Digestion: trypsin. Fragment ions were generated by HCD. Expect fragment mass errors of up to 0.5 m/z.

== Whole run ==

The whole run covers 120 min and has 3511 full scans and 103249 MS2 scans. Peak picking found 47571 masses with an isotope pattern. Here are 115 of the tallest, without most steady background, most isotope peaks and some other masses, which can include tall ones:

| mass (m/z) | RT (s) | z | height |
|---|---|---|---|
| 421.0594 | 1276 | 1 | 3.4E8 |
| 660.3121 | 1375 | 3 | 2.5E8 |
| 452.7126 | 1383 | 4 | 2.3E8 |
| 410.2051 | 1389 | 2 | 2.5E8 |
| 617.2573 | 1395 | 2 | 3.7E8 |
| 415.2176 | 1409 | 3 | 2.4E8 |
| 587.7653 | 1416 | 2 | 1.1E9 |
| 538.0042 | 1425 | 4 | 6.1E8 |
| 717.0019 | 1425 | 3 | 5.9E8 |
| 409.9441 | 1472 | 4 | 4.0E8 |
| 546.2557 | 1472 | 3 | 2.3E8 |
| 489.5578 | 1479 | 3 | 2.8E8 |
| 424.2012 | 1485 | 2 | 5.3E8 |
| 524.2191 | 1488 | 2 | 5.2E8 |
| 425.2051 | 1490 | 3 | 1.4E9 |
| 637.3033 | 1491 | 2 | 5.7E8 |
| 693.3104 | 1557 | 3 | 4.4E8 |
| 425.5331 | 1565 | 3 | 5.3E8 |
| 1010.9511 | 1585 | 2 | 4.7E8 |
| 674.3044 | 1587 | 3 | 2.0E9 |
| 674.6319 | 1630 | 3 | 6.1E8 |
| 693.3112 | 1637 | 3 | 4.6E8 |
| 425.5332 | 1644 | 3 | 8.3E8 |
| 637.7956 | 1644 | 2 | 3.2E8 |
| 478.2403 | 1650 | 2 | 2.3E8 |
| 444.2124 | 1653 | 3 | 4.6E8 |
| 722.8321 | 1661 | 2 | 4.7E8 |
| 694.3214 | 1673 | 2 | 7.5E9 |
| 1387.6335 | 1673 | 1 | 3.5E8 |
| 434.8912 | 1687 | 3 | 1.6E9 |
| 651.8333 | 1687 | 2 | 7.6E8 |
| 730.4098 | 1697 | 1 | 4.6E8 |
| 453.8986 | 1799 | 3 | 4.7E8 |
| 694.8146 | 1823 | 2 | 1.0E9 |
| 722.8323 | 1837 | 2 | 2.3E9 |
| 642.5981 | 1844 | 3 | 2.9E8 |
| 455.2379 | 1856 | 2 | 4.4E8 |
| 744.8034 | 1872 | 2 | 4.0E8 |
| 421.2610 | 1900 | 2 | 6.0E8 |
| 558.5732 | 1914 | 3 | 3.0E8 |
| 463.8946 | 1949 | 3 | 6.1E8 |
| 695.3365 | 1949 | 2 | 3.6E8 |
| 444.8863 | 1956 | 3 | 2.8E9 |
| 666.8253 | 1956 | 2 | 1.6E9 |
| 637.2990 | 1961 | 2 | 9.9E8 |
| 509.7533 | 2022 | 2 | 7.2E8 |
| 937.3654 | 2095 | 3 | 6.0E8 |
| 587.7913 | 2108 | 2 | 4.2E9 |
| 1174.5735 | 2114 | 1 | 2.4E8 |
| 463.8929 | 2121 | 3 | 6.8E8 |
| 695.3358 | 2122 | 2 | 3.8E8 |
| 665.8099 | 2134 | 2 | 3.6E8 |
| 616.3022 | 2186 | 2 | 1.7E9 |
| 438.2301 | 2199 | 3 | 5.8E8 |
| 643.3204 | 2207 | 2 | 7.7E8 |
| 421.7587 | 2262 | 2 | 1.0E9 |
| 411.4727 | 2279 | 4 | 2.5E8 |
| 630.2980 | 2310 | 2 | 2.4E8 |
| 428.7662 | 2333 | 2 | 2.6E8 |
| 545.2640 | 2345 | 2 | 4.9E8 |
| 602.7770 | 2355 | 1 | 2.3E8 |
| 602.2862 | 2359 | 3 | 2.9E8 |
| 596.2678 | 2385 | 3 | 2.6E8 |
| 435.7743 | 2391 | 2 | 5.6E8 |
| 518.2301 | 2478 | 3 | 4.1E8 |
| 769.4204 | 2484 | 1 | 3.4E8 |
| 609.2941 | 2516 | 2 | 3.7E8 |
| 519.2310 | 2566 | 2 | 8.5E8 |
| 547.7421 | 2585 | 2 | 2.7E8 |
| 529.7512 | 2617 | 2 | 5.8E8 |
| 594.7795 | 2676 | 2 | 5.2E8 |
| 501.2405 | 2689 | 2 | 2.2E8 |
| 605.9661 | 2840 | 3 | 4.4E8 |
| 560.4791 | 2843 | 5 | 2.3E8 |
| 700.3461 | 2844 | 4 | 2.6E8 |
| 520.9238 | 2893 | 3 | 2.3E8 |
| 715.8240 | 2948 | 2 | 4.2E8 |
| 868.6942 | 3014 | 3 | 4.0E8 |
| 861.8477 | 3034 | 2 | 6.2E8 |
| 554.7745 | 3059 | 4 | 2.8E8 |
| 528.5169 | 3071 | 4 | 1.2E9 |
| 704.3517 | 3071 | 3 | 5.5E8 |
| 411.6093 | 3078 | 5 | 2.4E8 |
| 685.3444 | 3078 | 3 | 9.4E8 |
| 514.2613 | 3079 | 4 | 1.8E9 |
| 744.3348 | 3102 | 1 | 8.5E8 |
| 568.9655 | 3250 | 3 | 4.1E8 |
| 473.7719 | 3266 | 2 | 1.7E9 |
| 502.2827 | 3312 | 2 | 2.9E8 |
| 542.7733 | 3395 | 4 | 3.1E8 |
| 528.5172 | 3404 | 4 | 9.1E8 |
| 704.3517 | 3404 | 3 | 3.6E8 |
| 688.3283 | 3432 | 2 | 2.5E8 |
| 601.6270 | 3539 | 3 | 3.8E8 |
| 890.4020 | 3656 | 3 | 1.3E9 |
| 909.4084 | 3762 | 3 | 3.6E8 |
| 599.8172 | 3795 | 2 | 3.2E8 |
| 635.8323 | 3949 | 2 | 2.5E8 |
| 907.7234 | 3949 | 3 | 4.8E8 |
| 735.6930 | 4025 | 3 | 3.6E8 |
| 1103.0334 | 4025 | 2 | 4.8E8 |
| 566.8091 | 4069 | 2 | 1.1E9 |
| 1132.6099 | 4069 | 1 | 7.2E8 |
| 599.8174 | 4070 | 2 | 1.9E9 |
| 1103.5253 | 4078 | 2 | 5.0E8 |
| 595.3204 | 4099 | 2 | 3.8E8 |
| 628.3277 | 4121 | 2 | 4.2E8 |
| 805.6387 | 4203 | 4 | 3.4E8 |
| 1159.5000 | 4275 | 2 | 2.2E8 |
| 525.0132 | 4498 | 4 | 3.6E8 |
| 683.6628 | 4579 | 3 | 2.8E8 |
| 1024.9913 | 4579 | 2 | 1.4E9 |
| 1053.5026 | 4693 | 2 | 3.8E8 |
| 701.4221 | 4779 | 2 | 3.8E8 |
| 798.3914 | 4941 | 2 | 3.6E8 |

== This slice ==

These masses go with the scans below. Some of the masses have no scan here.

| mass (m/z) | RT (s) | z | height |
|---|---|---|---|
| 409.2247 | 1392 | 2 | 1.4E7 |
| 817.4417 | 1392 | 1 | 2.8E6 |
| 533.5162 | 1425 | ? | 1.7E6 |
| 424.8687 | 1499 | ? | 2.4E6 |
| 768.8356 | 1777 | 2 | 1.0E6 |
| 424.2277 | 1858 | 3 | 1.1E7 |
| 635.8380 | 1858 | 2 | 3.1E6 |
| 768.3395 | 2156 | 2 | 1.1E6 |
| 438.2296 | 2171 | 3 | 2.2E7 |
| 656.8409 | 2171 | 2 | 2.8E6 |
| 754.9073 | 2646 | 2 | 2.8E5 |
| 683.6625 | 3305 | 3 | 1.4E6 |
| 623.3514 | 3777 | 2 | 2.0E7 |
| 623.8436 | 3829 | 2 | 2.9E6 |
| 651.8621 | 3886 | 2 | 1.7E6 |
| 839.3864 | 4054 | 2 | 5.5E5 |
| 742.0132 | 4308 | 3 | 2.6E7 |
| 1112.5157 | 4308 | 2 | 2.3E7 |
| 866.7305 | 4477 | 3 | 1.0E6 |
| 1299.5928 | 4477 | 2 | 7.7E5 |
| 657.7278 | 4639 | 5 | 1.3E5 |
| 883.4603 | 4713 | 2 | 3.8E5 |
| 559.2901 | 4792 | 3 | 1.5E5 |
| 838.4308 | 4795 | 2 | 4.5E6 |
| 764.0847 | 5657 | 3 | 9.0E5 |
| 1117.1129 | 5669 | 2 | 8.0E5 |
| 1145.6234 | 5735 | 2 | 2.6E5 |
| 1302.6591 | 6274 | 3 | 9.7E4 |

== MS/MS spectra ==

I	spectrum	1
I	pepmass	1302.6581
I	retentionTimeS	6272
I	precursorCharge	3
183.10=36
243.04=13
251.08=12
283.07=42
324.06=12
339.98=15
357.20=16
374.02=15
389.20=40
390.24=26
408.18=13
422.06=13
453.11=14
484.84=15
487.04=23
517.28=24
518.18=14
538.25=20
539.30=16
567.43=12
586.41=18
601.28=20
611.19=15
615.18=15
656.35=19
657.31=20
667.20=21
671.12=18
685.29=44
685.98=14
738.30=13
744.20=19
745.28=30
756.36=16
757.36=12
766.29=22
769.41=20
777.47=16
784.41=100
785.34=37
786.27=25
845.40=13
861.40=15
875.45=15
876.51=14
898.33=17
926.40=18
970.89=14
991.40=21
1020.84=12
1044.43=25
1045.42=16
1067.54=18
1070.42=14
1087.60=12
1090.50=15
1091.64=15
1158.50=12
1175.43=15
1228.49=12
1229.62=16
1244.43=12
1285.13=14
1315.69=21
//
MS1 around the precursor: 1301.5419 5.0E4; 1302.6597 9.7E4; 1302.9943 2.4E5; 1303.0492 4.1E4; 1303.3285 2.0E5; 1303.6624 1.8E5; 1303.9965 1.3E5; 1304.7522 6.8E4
Peaks accounted for:
251.08  b2
389.20  y3
517.28  y4
538.25  b5
657.31  a6
685.29  b6
745.28  y6
756.36  a7 or y12(2+)
784.41  b7
785.34  b7 M+1
970.89  b17(2+)
991.40  y8
1020.84  b18(2+)
1090.50  y9
Likeliest peptide: LHTDAFVPGQPFELQFLVLENEYQVFVNNKPIC[+57.0215], probability 90%

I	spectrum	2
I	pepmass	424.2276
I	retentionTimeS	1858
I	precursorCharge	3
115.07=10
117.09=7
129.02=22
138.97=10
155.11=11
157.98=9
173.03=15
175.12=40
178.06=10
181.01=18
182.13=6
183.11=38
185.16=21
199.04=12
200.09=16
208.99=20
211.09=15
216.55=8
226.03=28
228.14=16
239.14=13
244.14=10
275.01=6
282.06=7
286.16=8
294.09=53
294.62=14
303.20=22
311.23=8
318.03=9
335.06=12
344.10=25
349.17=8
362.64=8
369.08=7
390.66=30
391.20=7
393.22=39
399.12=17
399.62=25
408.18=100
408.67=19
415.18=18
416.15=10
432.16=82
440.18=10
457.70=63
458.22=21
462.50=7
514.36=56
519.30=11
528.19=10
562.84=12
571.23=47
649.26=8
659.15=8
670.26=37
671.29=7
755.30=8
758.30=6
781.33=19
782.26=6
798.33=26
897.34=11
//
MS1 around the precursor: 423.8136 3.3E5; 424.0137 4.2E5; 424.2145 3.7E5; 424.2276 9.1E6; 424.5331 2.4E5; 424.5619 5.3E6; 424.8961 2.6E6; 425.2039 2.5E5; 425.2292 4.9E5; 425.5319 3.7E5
Peaks accounted for:
175.12  y1
216.55  y3(2+)
226.03  b2-H2O
244.14  b2
294.62  y4(2+)
318.03  y2-NH3
335.06  y2
344.10  y5(2+)
408.18  y6(2+)
415.18  y3-NH3
432.16  y3
457.70  y7(2+)
514.36  y8(2+)
571.23  y9(2+)
Likeliest peptide: ENLVQVRPC[+57.0215]R, probability 99%

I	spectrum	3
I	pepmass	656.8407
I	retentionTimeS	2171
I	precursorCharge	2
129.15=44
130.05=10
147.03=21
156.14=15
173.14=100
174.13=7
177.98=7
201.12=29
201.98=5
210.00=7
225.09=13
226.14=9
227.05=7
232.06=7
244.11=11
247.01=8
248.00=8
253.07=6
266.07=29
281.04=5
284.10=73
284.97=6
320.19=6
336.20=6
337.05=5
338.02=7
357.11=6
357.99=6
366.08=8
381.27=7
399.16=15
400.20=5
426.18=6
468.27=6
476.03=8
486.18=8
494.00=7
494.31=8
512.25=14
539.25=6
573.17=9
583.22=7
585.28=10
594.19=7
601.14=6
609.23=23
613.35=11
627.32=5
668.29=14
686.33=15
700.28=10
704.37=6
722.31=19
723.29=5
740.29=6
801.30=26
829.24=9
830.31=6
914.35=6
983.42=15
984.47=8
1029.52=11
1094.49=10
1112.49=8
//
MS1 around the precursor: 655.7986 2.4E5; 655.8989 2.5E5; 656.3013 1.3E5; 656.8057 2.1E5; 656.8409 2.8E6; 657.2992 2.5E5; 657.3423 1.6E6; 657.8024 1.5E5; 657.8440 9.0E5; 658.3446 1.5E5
Peaks accounted for:
129.15  y1-H2O
147.03  y1
173.14  a2
201.12  b2
266.07  y2-H2O
284.10  y2
399.16  y3
400.20  y3 M+1
494.31  y4-H2O
512.25  y4
573.17  b5
609.23  y5-H2O
613.35  y10(2+)
627.32  y5
668.29  b6-H2O
686.33  b6
722.31  y6-H2O
740.29  y6
801.30  b7
914.35  b8
983.42  y8
984.47  y8 M+1
1029.52  b9
1094.49  y9-H2O
1112.49  y9
Likeliest peptide: SLEDKLDLDHK, probability 99%

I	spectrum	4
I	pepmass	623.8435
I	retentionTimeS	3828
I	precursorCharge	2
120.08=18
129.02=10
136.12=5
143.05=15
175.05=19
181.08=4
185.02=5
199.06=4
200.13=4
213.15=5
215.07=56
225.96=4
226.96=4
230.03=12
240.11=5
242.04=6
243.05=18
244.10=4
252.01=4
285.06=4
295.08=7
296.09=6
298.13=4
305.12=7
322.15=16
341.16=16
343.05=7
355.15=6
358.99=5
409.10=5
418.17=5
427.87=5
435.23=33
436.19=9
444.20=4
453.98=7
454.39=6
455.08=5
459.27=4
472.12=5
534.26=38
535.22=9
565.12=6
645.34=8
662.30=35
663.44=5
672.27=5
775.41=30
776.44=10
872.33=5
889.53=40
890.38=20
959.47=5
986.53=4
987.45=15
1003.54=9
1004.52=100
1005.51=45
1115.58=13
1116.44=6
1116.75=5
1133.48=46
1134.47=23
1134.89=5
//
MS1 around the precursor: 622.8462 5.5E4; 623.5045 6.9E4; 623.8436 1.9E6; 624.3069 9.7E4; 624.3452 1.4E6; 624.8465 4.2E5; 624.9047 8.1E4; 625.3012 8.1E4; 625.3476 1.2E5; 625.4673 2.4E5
Peaks accounted for:
120.08  imm. F
175.05  y1
215.07  a2
243.05  b2
305.12  y2-NH3
322.15  y2
341.16  b3-NH3
418.17  y3-NH3
435.23  y3
436.19  y3 M+1
444.20  a4
472.12  b4
534.26  y4
535.22  y4 M+1
645.34  y5-NH3
662.30  y5
663.44  y5 M+1
775.41  y6
776.44  y6 M+1
889.53  y7
890.38  y7 M+1
986.53  y8-H2O
987.45  y8-NH3
1004.52  y8
1005.51  y8 M+1
1115.58  y9-H2O
1133.48  y9
1134.47  y9 M+1
Likeliest peptide: IEN[+0.9840]NLQVLFR, probability 85%; else IENN[+0.9840]LQVLFR, probability 15%
Too few site-determining ions to place the modification firmly.

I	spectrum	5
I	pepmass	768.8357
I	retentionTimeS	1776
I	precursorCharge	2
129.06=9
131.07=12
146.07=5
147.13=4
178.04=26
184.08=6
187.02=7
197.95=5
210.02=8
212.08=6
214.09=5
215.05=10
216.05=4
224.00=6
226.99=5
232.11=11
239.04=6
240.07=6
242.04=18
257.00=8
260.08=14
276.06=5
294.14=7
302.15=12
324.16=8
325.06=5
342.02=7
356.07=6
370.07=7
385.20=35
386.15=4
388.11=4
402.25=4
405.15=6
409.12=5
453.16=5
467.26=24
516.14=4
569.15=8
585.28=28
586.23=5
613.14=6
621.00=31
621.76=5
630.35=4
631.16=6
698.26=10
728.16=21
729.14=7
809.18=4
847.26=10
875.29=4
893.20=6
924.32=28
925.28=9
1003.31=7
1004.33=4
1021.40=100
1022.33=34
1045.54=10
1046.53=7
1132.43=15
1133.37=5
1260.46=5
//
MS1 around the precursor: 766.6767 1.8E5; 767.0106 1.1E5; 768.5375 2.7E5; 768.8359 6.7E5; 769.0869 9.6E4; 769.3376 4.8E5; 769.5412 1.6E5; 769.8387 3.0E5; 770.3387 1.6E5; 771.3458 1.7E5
Peaks accounted for:
129.06  y1-H2O
131.07  a1
232.11  a2
242.04  b2-H2O
260.08  b2
276.06  y2-H2O
294.14  y2
370.07  b3-H2O
388.11  b3
409.12  y3
516.14  b4
569.15  y4
585.28  a5
613.14  b5
698.26  y5
809.18  y6-H2O
924.32  y7
925.28  y7 M+1
1003.31  y8-H2O
1021.40  y8
1022.33  y8 M+1
1132.43  y9-NH3
1133.37  y9-NH3 M+1
1260.46  y10-NH3
Likeliest peptide: [+57.0215]-TTQQPPEEC[+57.0215]DFK, probability 75%

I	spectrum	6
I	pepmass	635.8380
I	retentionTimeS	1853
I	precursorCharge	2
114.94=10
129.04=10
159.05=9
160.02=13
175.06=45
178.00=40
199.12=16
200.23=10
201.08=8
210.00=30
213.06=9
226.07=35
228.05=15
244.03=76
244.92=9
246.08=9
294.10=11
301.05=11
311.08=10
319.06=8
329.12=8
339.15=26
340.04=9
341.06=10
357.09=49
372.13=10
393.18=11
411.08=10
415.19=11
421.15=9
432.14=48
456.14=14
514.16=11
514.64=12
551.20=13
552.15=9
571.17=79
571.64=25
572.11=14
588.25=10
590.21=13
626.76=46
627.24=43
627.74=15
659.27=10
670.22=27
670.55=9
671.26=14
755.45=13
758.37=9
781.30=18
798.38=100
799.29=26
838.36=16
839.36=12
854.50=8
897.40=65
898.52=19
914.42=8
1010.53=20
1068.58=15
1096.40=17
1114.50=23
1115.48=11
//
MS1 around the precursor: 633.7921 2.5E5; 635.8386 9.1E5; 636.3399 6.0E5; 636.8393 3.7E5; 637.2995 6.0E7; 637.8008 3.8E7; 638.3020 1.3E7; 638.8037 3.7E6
Same neutral mass as scan 2, in a different charge state and at about the same time. Recurring here: that scan's b2, y1, y3 and y9(2+).
Peaks accounted for:
175.06  y1
226.07  b2-H2O
244.03  b2
329.12  a3
339.15  b3-H2O
357.09  b3
432.14  y3
456.14  b4
571.17  y9(2+)
588.25  y4
626.76  parent-H2O(2+)
798.38  y6-NH3
799.29  y6-NH3 M+1
897.40  y7-NH3
898.52  y7-NH3 M+1
914.42  y7
1010.53  y8-NH3
1096.40  b9
Likeliest peptide: ENLVQVRPC[+57.0215]R, probability 99%

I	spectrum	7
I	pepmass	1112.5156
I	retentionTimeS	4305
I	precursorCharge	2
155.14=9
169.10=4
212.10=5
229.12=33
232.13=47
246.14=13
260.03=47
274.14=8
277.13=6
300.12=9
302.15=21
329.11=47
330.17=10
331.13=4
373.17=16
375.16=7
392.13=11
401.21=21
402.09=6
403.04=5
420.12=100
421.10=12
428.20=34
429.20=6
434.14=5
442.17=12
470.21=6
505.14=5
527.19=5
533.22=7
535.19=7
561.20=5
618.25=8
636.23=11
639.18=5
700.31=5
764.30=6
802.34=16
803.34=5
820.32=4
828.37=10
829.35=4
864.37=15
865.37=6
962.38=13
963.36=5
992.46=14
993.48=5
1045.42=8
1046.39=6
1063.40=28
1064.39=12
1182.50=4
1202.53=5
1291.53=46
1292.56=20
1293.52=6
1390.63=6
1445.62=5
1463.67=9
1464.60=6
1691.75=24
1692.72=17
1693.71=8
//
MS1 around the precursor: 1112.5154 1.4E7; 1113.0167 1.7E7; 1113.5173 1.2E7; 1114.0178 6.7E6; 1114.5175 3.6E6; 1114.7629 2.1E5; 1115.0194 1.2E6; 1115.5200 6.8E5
Peaks accounted for:
212.10  y2-NH3
229.12  y2
232.13  a2
260.03  b2
330.17  y3
392.13  a3
420.12  b3
421.10  b3 M+1
505.14  a4
533.22  b4
636.23  y5-NH3
864.37  y7
865.37  y7 M+1
992.46  y8
993.48  y8 M+1
1291.53  y11
1292.56  y11 M+1
1390.63  y12
1691.75  y15
1692.72  y15 M+1
Likeliest peptide: C[+57.0215]VC[+57.0215]LPGFVPSDKPNYC[+57.0215]TPL, probability 99%

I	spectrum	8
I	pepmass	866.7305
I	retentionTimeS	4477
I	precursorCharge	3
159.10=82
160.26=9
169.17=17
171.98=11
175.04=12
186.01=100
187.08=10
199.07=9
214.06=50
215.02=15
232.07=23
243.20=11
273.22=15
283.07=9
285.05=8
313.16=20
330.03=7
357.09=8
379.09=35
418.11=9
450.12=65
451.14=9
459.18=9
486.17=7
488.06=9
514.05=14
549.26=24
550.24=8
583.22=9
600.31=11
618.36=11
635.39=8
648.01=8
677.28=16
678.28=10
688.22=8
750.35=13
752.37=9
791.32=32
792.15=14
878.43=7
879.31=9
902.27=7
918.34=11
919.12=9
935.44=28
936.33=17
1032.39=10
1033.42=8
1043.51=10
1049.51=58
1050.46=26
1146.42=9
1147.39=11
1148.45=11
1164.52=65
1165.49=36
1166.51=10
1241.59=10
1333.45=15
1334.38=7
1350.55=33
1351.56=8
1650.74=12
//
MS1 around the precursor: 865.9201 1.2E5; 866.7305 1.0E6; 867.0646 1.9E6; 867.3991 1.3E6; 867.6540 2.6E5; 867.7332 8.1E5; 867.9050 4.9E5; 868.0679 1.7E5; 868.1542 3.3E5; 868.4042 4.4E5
Peaks accounted for:
159.10  imm. W
175.04  y1
186.01  a2
214.06  b2
232.07  y2
243.20  b5(2+)
285.05  a3
313.16  b3
379.09  y3
450.12  y4
451.14  y4 M+1
549.26  y5
550.24  y5 M+1
583.22  y11(2+)
677.28  y6
791.32  y7
792.15  y7 M+1
878.43  y8
918.34  y9-NH3
935.44  y9
936.33  y9 M+1
1032.39  y10-NH3
1033.42  y10-NH3 M+1
1049.51  y10
1050.46  y10 M+1
1146.42  y11-H2O
1164.52  y11
1165.49  y11 M+1
1350.55  y12
1351.56  y12 M+1
1650.74  y14
Likeliest peptide: NVVDGQSFTNWWDNGSNQVAFGR, probability 99%

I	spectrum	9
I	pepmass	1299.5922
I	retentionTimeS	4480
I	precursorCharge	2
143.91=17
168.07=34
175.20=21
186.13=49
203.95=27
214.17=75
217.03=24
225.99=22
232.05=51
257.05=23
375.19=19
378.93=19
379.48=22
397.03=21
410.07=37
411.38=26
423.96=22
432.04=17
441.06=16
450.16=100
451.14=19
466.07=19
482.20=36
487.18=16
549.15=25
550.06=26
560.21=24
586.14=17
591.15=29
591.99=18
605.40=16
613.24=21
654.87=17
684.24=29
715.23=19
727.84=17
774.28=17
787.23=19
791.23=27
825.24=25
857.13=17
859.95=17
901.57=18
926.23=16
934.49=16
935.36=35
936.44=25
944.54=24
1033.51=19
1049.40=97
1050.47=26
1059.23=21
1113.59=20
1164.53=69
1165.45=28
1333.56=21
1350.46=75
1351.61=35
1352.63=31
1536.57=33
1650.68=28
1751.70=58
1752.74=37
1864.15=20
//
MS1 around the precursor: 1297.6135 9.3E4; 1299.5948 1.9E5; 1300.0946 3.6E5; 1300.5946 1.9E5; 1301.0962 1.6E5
Same neutral mass as scan 8, in a different charge state and at about the same time. Recurring here: that scan's y4, y5, y7, y9, y10, y11, y12 and y14.
Peaks accounted for:
175.20  y1
186.13  a2
214.17  b2
232.05  y2
410.07  b4-H2O
450.16  y4
451.14  y4 M+1
549.15  y5
613.24  b6
774.28  y7-NH3
791.23  y7
935.36  y9
936.44  y9 M+1
1049.40  y10
1050.47  y10 M+1
1164.53  y11
1165.45  y11 M+1
1333.56  y12-NH3
1350.46  y12
1351.61  y12 M+1
1536.57  y13
1650.68  y14
1751.70  y15
1752.74  y15 M+1
Likeliest peptide: NVVDGQSFTNWWDNGSNQVAFGR, probability 99%

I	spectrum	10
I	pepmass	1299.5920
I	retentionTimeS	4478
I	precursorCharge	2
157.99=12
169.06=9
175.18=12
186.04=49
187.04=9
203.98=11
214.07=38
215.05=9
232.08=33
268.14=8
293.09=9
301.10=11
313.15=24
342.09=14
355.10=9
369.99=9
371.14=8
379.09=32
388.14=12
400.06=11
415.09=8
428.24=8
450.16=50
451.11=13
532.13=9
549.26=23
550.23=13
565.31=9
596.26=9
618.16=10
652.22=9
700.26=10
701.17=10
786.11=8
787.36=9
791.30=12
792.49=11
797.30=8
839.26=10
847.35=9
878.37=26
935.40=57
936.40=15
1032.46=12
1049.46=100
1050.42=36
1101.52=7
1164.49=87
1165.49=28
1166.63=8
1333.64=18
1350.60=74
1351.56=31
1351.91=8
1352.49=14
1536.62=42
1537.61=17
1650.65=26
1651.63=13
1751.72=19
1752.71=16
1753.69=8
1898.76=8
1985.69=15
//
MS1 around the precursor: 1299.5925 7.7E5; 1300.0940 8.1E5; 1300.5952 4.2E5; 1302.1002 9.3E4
Same neutral mass as scan 8, at another charge and at about the same time. The peaks in common include that scan's y5, y7, y8, y9, y10, y11, y12 and y14.
Peaks accounted for:
157.99  y1-NH3
175.18  y1
186.04  a2
214.07  b2
232.08  y2
313.15  b3
379.09  y3
400.06  a4
428.24  b4
450.16  y4
451.11  y4 M+1
532.13  y5-NH3
549.26  y5
596.26  b6-NH3
700.26  b7
791.30  y7
847.35  b8
878.37  y8
935.40  y9
936.40  y9 M+1
1032.46  y10-NH3
1049.46  y10
1050.42  y10 M+1
1164.49  y11
1165.49  y11 M+1
1350.60  y12
1351.56  y12 M+1
1536.62  y13
1537.61  y13 M+1
1650.65  y14
1651.63  y14 M+1
1751.72  y15
1752.71  y15 M+1
1898.76  y16
1985.69  y17
Likeliest peptide: NVVDGQSFTNWWDNGSNQVAFGR, probability 99%

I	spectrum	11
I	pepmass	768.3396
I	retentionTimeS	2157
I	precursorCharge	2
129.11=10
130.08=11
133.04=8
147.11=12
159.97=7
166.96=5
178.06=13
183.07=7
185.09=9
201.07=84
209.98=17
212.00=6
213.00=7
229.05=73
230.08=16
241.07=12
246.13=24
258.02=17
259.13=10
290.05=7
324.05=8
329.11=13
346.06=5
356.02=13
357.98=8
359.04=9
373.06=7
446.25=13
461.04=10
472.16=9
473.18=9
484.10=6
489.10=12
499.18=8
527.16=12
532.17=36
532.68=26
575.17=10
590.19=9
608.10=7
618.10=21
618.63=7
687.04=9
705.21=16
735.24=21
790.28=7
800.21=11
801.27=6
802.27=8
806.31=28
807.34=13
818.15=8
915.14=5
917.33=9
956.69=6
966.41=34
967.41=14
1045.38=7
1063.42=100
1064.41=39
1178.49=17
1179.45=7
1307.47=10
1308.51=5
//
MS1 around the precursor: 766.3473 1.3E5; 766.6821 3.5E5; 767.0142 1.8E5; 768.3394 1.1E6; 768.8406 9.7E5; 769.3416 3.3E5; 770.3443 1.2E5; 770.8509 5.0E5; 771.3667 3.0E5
Peaks accounted for:
129.11  y1-H2O
130.08  y1-NH3
147.11  y1
201.07  a2
212.00  b2-NH3
229.05  b2
246.13  y2
357.98  b3
446.25  y4
473.18  b4
532.17  y9(2+)
575.17  y5
590.19  y10(2+)
735.24  y6
801.27  b7
806.31  y7
807.34  y7 M+1
966.41  y8
967.41  y8 M+1
1045.38  y9-H2O
1063.42  y9
1064.41  y9 M+1
1178.49  y10
1179.45  y10 M+1
1307.47  y11
1308.51  y11 M+1
Likeliest peptide: VEEDPC[+57.0215]AC[+57.0215]ESIVK, probability 50%; else VEEDPC[+57.0215]AC[+57.0215]ESLVK, probability 50%
Mass alone cannot separate the I and L versions.

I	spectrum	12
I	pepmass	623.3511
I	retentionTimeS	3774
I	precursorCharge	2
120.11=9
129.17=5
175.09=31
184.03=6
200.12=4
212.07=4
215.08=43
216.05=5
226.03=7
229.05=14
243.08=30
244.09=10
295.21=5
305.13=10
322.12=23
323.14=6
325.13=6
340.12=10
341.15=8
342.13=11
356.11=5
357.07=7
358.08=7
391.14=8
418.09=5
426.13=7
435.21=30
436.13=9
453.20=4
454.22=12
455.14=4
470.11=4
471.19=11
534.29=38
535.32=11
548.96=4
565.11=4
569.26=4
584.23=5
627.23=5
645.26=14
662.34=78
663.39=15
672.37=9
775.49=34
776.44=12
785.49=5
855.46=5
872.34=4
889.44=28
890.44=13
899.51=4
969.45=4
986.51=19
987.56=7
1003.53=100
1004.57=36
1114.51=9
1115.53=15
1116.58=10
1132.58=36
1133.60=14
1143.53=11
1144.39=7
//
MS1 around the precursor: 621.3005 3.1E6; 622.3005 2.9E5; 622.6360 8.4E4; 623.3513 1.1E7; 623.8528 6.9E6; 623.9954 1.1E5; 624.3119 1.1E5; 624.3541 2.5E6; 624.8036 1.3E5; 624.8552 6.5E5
Compared with scan 4, this peptide measures about 0.98 Da lighter. Recurring here: scan 4's b2, y1, y2, y3, y4, y5, y6 and y7.
Peaks accounted for:
120.11  imm. F
175.09  y1
215.08  a2
226.03  b2-NH3
243.08  b2
305.13  y2-NH3
322.12  y2
340.12  b3-NH3
357.07  b3
435.21  y3
436.13  y3 M+1
453.20  b4-H2O
454.22  b4-NH3
455.14  b4-NH3 M+1
471.19  b4
534.29  y4
535.32  y4 M+1
584.23  b5
645.26  y5-NH3
662.34  y5
663.39  y5 M+1
775.49  y6
776.44  y6 M+1
889.44  y7
890.44  y7 M+1
986.51  y8-NH3
987.56  y8-NH3 M+1
1003.53  y8
1004.57  y8 M+1
1114.51  y9-H2O
1115.53  y9-NH3
1116.58  y9-NH3 M+1
1132.58  y9
1133.60  y9 M+1
Likeliest peptide: IENNLQVLFR, probability 99%

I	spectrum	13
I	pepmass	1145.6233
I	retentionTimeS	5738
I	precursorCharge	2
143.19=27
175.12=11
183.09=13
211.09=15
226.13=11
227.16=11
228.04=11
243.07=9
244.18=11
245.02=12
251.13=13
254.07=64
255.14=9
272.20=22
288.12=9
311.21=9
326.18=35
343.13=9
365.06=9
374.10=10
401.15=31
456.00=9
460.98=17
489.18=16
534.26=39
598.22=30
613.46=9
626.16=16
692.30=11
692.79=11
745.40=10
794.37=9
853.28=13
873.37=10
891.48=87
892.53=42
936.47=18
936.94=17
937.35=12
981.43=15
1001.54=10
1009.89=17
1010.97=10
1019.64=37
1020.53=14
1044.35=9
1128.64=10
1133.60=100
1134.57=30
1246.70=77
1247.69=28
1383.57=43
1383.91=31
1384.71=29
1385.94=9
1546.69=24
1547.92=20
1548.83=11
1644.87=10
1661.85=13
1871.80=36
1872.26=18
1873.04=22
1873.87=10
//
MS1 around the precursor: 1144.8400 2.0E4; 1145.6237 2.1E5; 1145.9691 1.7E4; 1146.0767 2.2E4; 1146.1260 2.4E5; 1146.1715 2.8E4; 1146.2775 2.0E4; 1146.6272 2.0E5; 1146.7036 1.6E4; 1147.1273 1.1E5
Peaks accounted for:
143.19  a1
175.12  y1
244.18  a2
254.07  b2-H2O
272.20  b2
288.12  y2
401.15  b3-H2O
534.26  y4
692.30  y11(2+)
794.37  y6
873.37  y7-H2O
891.48  y7
892.53  y7 M+1
936.47  y15(2+)
1001.54  y8-H2O
1009.89  y16(2+)
1019.64  y8
1020.53  y8 M+1
1044.35  b8
1133.60  y9
1134.57  y9 M+1
1246.70  y10
1247.69  y10 M+1
1383.57  y11
1546.69  y12
1644.87  y13-NH3
1661.85  y13
1871.80  y15
Likeliest peptide: [+57.0215]-LTFPLDYHLNQPFIFVLR, probability 60%

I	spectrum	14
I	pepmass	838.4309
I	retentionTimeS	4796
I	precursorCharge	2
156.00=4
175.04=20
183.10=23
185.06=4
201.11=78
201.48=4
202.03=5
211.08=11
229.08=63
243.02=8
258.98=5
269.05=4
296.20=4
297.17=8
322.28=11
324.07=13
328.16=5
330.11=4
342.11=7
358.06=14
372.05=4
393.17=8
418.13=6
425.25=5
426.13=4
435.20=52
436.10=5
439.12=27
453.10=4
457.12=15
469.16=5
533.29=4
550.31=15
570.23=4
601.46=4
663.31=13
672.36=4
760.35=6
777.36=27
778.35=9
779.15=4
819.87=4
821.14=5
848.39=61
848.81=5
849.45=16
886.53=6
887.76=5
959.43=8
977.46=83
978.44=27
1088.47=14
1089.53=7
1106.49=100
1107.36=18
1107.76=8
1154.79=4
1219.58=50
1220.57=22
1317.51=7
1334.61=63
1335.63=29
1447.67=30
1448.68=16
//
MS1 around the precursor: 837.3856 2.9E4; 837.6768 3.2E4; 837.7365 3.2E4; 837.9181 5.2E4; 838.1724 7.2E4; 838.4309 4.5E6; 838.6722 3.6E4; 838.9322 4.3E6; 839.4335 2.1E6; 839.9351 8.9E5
Peaks accounted for:
175.04  y1
201.11  a2
211.08  b2-H2O
229.08  b2
322.28  y2
324.07  b3-H2O
342.11  b3
418.13  y3-NH3
435.20  y3
436.10  y3 M+1
439.12  b4-H2O
457.12  b4
533.29  y4-NH3
550.31  y4
570.23  b5
663.31  y5
760.35  y6-NH3
777.36  y6
778.35  y6 M+1
848.39  y7
959.43  y8-H2O
977.46  y8
978.44  y8 M+1
1088.47  y9-H2O
1106.49  y9
1107.36  y9 M+1
1219.58  y10
1220.57  y10 M+1
1317.51  y11-NH3
1334.61  y11
1335.63  y11 M+1
1447.67  y12
1448.68  y12 M+1
Likeliest peptide: EVLDLEEANLDLFR, probability 99%

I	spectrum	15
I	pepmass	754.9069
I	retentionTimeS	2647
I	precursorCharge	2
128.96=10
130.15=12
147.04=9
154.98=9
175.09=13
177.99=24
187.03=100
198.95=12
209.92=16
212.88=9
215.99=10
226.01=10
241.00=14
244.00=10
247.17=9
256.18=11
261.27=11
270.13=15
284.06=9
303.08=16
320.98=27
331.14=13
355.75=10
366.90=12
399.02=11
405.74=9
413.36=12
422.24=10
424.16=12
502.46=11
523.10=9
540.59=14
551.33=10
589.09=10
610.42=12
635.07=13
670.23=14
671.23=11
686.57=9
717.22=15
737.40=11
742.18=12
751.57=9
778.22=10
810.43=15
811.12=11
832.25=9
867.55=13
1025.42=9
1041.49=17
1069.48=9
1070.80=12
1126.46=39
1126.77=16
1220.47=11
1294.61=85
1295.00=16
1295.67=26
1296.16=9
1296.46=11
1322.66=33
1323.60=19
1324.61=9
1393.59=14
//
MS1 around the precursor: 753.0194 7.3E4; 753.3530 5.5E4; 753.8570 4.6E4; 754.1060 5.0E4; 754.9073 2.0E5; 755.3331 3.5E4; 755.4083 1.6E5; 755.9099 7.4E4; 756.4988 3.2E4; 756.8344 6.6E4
Peaks accounted for:
128.96  a1
187.03  y2
270.13  b2
422.24  y5-H2O
424.16  b4
610.42  b6
810.43  b8
867.55  b9
1069.48  b11
1126.46  b12
1294.61  a14
1322.66  b14
1323.60  b14 M+1
Likeliest peptide: RLGPVSAEGTTGPVPA, probability 99%

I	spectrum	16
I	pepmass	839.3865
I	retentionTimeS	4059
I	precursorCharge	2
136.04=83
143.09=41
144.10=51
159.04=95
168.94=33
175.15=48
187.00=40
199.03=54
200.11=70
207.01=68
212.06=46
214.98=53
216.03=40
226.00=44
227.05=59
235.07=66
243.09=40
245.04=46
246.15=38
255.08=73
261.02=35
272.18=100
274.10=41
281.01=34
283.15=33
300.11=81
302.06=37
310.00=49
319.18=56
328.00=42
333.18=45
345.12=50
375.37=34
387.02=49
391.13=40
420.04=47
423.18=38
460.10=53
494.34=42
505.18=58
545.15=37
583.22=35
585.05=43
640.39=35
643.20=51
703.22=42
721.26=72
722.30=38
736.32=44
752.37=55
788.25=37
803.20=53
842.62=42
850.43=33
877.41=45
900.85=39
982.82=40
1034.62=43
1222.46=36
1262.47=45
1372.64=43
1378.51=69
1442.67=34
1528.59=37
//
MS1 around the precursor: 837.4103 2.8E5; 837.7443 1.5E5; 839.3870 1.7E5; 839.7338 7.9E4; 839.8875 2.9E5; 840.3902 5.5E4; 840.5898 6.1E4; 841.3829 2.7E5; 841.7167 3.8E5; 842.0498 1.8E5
Peaks accounted for:
272.18  a2
300.11  b2
319.18  y3
505.18  y4
640.39  y11(2+)
721.26  y6
722.30  y6 M+1
1222.46  y10
1378.51  y12
Likeliest peptide: WLVGNSWNTDWGDK, probability 85%

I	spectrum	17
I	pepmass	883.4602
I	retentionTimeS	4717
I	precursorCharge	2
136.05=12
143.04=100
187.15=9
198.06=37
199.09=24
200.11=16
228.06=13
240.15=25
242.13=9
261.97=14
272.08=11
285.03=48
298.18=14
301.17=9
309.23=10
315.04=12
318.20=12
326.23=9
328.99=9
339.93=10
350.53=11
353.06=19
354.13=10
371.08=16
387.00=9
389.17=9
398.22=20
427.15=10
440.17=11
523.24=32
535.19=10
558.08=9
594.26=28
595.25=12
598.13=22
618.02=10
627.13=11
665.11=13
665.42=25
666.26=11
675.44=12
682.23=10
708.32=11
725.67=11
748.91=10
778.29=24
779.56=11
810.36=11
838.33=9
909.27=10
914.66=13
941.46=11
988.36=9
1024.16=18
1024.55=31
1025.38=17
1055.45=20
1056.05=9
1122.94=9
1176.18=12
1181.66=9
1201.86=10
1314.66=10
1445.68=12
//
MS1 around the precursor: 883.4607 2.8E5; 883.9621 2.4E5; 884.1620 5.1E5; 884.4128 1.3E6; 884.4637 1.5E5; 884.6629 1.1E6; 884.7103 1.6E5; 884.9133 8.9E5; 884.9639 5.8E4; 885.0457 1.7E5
Peaks accounted for:
136.05  imm. Y
143.04  a1
285.03  b2
398.22  b3
523.24  y5
594.26  y6
595.25  y6 M+1
598.13  b5
665.42  y7
666.26  y7 M+1
778.29  y8
941.46  y9
988.36  b8
1055.45  y10
Likeliest peptide: [+57.0215]-LNLEAINYLAAGGDFK, probability 75%

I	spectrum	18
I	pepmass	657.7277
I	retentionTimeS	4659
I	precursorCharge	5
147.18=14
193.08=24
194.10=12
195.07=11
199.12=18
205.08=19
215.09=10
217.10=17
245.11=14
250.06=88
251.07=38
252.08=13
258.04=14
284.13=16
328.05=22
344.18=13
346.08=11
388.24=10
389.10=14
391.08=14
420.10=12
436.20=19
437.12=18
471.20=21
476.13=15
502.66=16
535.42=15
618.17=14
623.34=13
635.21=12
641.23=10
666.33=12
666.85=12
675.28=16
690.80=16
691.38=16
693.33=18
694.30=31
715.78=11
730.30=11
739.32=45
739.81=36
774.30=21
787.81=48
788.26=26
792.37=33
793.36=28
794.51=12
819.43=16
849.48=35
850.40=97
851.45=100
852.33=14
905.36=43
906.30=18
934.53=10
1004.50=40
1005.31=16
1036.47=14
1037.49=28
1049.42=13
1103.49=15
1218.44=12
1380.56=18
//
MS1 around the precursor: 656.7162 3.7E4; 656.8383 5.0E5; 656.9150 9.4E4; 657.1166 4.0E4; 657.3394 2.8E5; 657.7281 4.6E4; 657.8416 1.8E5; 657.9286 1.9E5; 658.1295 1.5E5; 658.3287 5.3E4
Peaks accounted for:
147.18  y1
284.13  y2
471.20  b3
502.66  b8(2+)
618.17  b4
690.80  y11(2+)
691.38  y5
739.32  y12(2+)
774.30  b6-H2O
787.81  y13(2+)
792.37  b6
819.43  y6
905.36  b7
906.30  b7 M+1
934.53  y7
1004.50  b8
1005.31  b8 M+1
1049.42  y8
1103.49  b9
1218.44  b10
1380.56  y11
Likeliest peptide: [+57.0215]-RPC[+57.0215]FSSLVVDETYVPPPFSDDKFIFHK, probability 70%

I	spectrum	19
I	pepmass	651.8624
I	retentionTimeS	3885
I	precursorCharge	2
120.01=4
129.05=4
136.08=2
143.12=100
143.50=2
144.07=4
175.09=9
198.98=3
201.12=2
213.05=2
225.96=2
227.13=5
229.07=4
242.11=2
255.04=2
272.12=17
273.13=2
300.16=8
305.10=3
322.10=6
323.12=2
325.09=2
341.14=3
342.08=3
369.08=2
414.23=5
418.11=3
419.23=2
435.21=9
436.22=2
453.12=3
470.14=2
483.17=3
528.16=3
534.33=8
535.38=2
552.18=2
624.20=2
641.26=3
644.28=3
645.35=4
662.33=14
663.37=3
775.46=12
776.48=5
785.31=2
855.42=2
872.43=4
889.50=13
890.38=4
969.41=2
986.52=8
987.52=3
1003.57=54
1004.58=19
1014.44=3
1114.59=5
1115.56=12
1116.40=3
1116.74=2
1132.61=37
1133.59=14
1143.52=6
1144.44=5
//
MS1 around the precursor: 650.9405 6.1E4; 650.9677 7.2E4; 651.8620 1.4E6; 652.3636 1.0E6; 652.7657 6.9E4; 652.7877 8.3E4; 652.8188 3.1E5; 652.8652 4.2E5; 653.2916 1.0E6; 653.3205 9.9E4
Compared with scan 12, this peptide measures about 57.02 Da heavier. The peaks in common include that scan's y2, y3, y4, y5, y6, y7, y8 and y9. Shifted by that mass: scan 12's b2 to 300.16, b3 to 414.23, b4 to 528.16, b5 to 641.26.
Peaks accounted for:
120.01  imm. F
143.12  a1
175.09  y1
272.12  a2
300.16  b2
305.10  y2-NH3
322.10  y2
414.23  b3
435.21  y3
436.22  y3 M+1
528.16  b4
534.33  y4
535.38  y4 M+1
641.26  b5
645.35  y5-NH3
662.33  y5
663.37  y5 M+1
775.46  y6
776.48  y6 M+1
872.43  y7-NH3
889.50  y7
890.38  y7 M+1
986.52  y8-NH3
987.52  y8-NH3 M+1
1003.57  y8
1004.58  y8 M+1
1114.59  y9-H2O
1115.56  y9-NH3
1116.40  y9-NH3 M+1
1132.61  y9
1133.59  y9 M+1
Likeliest peptide: [+57.0215]-IENNLQVLFR, probability 85%

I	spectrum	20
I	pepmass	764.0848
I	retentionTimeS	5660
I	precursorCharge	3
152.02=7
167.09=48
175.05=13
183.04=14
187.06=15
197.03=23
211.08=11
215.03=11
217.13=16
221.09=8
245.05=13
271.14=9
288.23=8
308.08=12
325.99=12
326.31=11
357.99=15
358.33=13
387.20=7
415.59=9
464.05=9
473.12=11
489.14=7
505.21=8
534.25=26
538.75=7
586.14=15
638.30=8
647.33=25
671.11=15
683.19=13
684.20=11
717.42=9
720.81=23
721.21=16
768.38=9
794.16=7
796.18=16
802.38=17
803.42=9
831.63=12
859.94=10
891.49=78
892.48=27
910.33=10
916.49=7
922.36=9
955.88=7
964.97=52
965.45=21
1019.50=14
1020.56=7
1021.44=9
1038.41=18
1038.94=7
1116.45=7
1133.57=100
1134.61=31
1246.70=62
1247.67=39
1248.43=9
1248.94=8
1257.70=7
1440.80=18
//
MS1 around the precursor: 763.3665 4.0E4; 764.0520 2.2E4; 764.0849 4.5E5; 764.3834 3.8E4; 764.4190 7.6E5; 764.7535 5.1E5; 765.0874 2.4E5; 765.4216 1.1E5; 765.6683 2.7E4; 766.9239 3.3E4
Peaks accounted for:
175.05  y1
187.06  a2
197.03  b2-H2O
215.03  b2
271.14  y2-NH3
288.23  y2
387.20  y3
534.25  y4
647.33  y5
720.81  y11(2+)
802.38  y12(2+)
859.94  y13(2+)
891.49  y7
892.48  y7 M+1
916.49  y14(2+)
955.88  y15-H2O(2+)
964.97  y15(2+)
1019.50  y8
1020.56  y8 M+1
1038.41  y16(2+)
1133.57  y9
1134.61  y9 M+1
1246.70  y10
1247.67  y10 M+1
1440.80  y11
Likeliest peptide: LTFPLDYH[+57.0215]LNQPFIFVLR, probability 85%; else LTFPLDYH[+57.0215]LNQPFLFVLR, probability 5%
Mass alone cannot separate the I and L versions.

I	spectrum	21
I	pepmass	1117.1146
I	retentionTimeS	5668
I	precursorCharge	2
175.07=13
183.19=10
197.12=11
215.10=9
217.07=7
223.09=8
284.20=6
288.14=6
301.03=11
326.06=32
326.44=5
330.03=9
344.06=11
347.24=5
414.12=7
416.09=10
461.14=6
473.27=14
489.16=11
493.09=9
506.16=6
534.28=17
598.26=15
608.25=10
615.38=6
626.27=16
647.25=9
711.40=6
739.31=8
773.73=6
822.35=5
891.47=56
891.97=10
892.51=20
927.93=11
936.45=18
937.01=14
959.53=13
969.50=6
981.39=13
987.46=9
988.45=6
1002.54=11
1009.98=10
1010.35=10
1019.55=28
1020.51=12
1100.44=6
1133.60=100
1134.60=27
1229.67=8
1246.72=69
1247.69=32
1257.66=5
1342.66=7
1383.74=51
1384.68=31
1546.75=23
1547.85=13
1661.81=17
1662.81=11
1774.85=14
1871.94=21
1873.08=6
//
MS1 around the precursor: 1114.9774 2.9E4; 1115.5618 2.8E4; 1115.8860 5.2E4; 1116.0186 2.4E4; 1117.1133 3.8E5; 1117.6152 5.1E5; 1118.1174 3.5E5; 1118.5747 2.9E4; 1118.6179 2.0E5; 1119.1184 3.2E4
Against scan 20, this peptide measures about 57.02 Da lighter. The peaks in common include scan 20's y1, y2, y4, y5, y7, y8, y9 and y10. Shifted by that mass, divided by the ion's charge: scan 20's y11 to 1383.74, y12(2+) to 773.73, y15(2+) to 936.45, y16(2+) to 1009.98.
Peaks accounted for:
175.07  y1
197.12  b2-H2O
215.10  b2
288.14  y2
344.06  b3-H2O
534.28  y4
647.25  y5
711.40  b12-H2O(2+)
773.73  y12(2+)
822.35  a7
891.47  y7
936.45  y15(2+)
959.53  a8
969.50  b8-H2O
987.46  b8
988.45  b8 M+1
1002.54  y8-NH3
1009.98  y16(2+)
1019.55  y8
1020.51  y8 M+1
1100.44  b9
1133.60  y9
1134.60  y9 M+1
1229.67  y10-NH3
1246.72  y10
1247.69  y10 M+1
1342.66  b11
1383.74  y11
1384.68  y11 M+1
1546.75  y12
1547.85  y12 M+1
1661.81  y13
1662.81  y13 M+1
1774.85  y14
1871.94  y15
1873.08  y15 M+1
Likeliest peptide: LTFPLDYHLNQPFIFVLR, probability 80%; else LTFPLDYHLNQPFLFVLR, probability 15%
Mass alone cannot separate the I and L versions.

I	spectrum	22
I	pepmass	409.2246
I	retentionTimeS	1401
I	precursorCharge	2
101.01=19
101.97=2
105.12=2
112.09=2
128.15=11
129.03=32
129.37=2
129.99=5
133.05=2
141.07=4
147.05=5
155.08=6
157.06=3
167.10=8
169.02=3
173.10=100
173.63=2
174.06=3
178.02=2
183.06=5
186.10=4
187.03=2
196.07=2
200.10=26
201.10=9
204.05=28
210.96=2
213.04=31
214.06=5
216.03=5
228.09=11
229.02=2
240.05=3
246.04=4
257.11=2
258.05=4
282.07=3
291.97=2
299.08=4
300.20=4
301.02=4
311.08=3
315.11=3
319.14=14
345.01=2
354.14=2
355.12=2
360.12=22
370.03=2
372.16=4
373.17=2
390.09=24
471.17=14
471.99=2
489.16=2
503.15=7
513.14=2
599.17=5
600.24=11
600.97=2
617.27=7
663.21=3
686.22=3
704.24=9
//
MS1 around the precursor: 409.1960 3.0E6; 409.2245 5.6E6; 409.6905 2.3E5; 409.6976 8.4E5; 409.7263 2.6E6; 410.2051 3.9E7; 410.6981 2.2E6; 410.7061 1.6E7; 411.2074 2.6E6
Peaks accounted for:
129.03  y1-H2O
147.05  y1
173.10  a2
183.06  b2-H2O
186.10  y2-H2O
201.10  b2
204.05  y2
315.11  b3
319.14  y3
372.16  y4-H2O
390.09  y4
503.15  y5
599.17  y6-H2O
600.24  y6-NH3
617.27  y6
Likeliest peptide: TVNIADGK, probability 99%

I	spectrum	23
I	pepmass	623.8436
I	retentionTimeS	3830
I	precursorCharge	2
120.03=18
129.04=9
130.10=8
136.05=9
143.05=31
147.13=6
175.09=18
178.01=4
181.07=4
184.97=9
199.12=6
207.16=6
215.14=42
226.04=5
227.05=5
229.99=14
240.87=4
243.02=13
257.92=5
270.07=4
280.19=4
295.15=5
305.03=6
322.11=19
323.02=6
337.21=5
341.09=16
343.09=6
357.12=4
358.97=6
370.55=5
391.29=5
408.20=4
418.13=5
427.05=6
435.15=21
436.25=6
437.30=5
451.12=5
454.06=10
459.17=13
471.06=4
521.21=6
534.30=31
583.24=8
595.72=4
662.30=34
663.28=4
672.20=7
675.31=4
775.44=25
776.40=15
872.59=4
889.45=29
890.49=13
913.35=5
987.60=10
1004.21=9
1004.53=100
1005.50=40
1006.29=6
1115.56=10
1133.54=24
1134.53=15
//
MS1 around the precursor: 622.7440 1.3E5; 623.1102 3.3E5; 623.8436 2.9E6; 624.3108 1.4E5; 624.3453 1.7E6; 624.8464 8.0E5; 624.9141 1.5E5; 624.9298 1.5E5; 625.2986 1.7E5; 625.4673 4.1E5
Peaks accounted for:
120.03  imm. F
175.09  y1
215.14  a2
226.04  b2-NH3
243.02  b2
305.03  y2-NH3
322.11  y2
357.12  b3
418.13  y3-NH3
435.15  y3
436.25  y3 M+1
454.06  b4-NH3
471.06  b4
534.30  y4
776.40  y6
890.49  y7
1004.53  y8
1005.50  y8 M+1
1115.56  y9-H2O
1133.54  y9
1134.53  y9 M+1
Likeliest peptide: IENNLQ[+0.9840]VLFR, probability 45%; else IENN[+0.9840]LQVLFR, probability 25%; else IEN[+0.9840]NLQVLFR, probability 25%
Too few site-determining ions to place the modification firmly.

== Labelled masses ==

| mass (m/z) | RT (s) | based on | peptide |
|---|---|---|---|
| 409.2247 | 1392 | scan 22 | TVNIADGK |
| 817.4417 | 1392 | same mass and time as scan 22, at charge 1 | TVNIADGK |
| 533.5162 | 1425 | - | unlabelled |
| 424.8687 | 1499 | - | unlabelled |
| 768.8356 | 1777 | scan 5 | [+57.0215]-TTQQPPEEC[+57.0215]DFK (uncertain) |
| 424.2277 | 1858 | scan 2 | ENLVQVRPC[+57.0215]R |
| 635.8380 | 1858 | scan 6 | ENLVQVRPC[+57.0215]R |
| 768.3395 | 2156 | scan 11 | VEEDPC[+57.0215]AC[+57.0215]ESIVK (I or L uncertain) |
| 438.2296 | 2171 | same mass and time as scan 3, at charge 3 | SLEDKLDLDHK |
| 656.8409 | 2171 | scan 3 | SLEDKLDLDHK |
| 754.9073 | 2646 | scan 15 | RLGPVSAEGTTGPVPA |
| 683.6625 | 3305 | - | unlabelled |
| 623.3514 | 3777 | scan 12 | IENNLQVLFR |
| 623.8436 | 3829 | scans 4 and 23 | IEN[+0.9840]NLQVLFR (site uncertain) |
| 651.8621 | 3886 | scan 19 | [+57.0215]-IENNLQVLFR |
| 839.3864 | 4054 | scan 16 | WLVGNSWNTDWGDK |
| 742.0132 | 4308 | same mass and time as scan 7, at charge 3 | C[+57.0215]VC[+57.0215]LPGFVPSDKPNYC[+57.0215]TPL |
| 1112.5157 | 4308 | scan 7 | C[+57.0215]VC[+57.0215]LPGFVPSDKPNYC[+57.0215]TPL |
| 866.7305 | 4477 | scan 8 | NVVDGQSFTNWWDNGSNQVAFGR |
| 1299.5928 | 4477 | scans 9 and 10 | NVVDGQSFTNWWDNGSNQVAFGR |
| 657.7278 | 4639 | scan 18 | [+57.0215]-RPC[+57.0215]FSSLVVDETYVPPPFSDDKFIFHK (uncertain) |
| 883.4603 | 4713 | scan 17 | [+57.0215]-LNLEAINYLAAGGDFK (uncertain) |
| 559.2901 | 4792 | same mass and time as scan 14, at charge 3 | EVLDLEEANLDLFR |
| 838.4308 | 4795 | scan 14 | EVLDLEEANLDLFR |
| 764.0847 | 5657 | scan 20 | LTFPLDYH[+57.0215]LNQPFIFVLR |
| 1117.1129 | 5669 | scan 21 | LTFPLDYHLNQPFIFVLR (I or L uncertain) |
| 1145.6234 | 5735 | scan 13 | [+57.0215]-LTFPLDYHLNQPFIFVLR (uncertain) |
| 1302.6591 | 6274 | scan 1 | LHTDAFVPGQPFELQFLVLENEYQVFVNNKPIC[+57.0215] |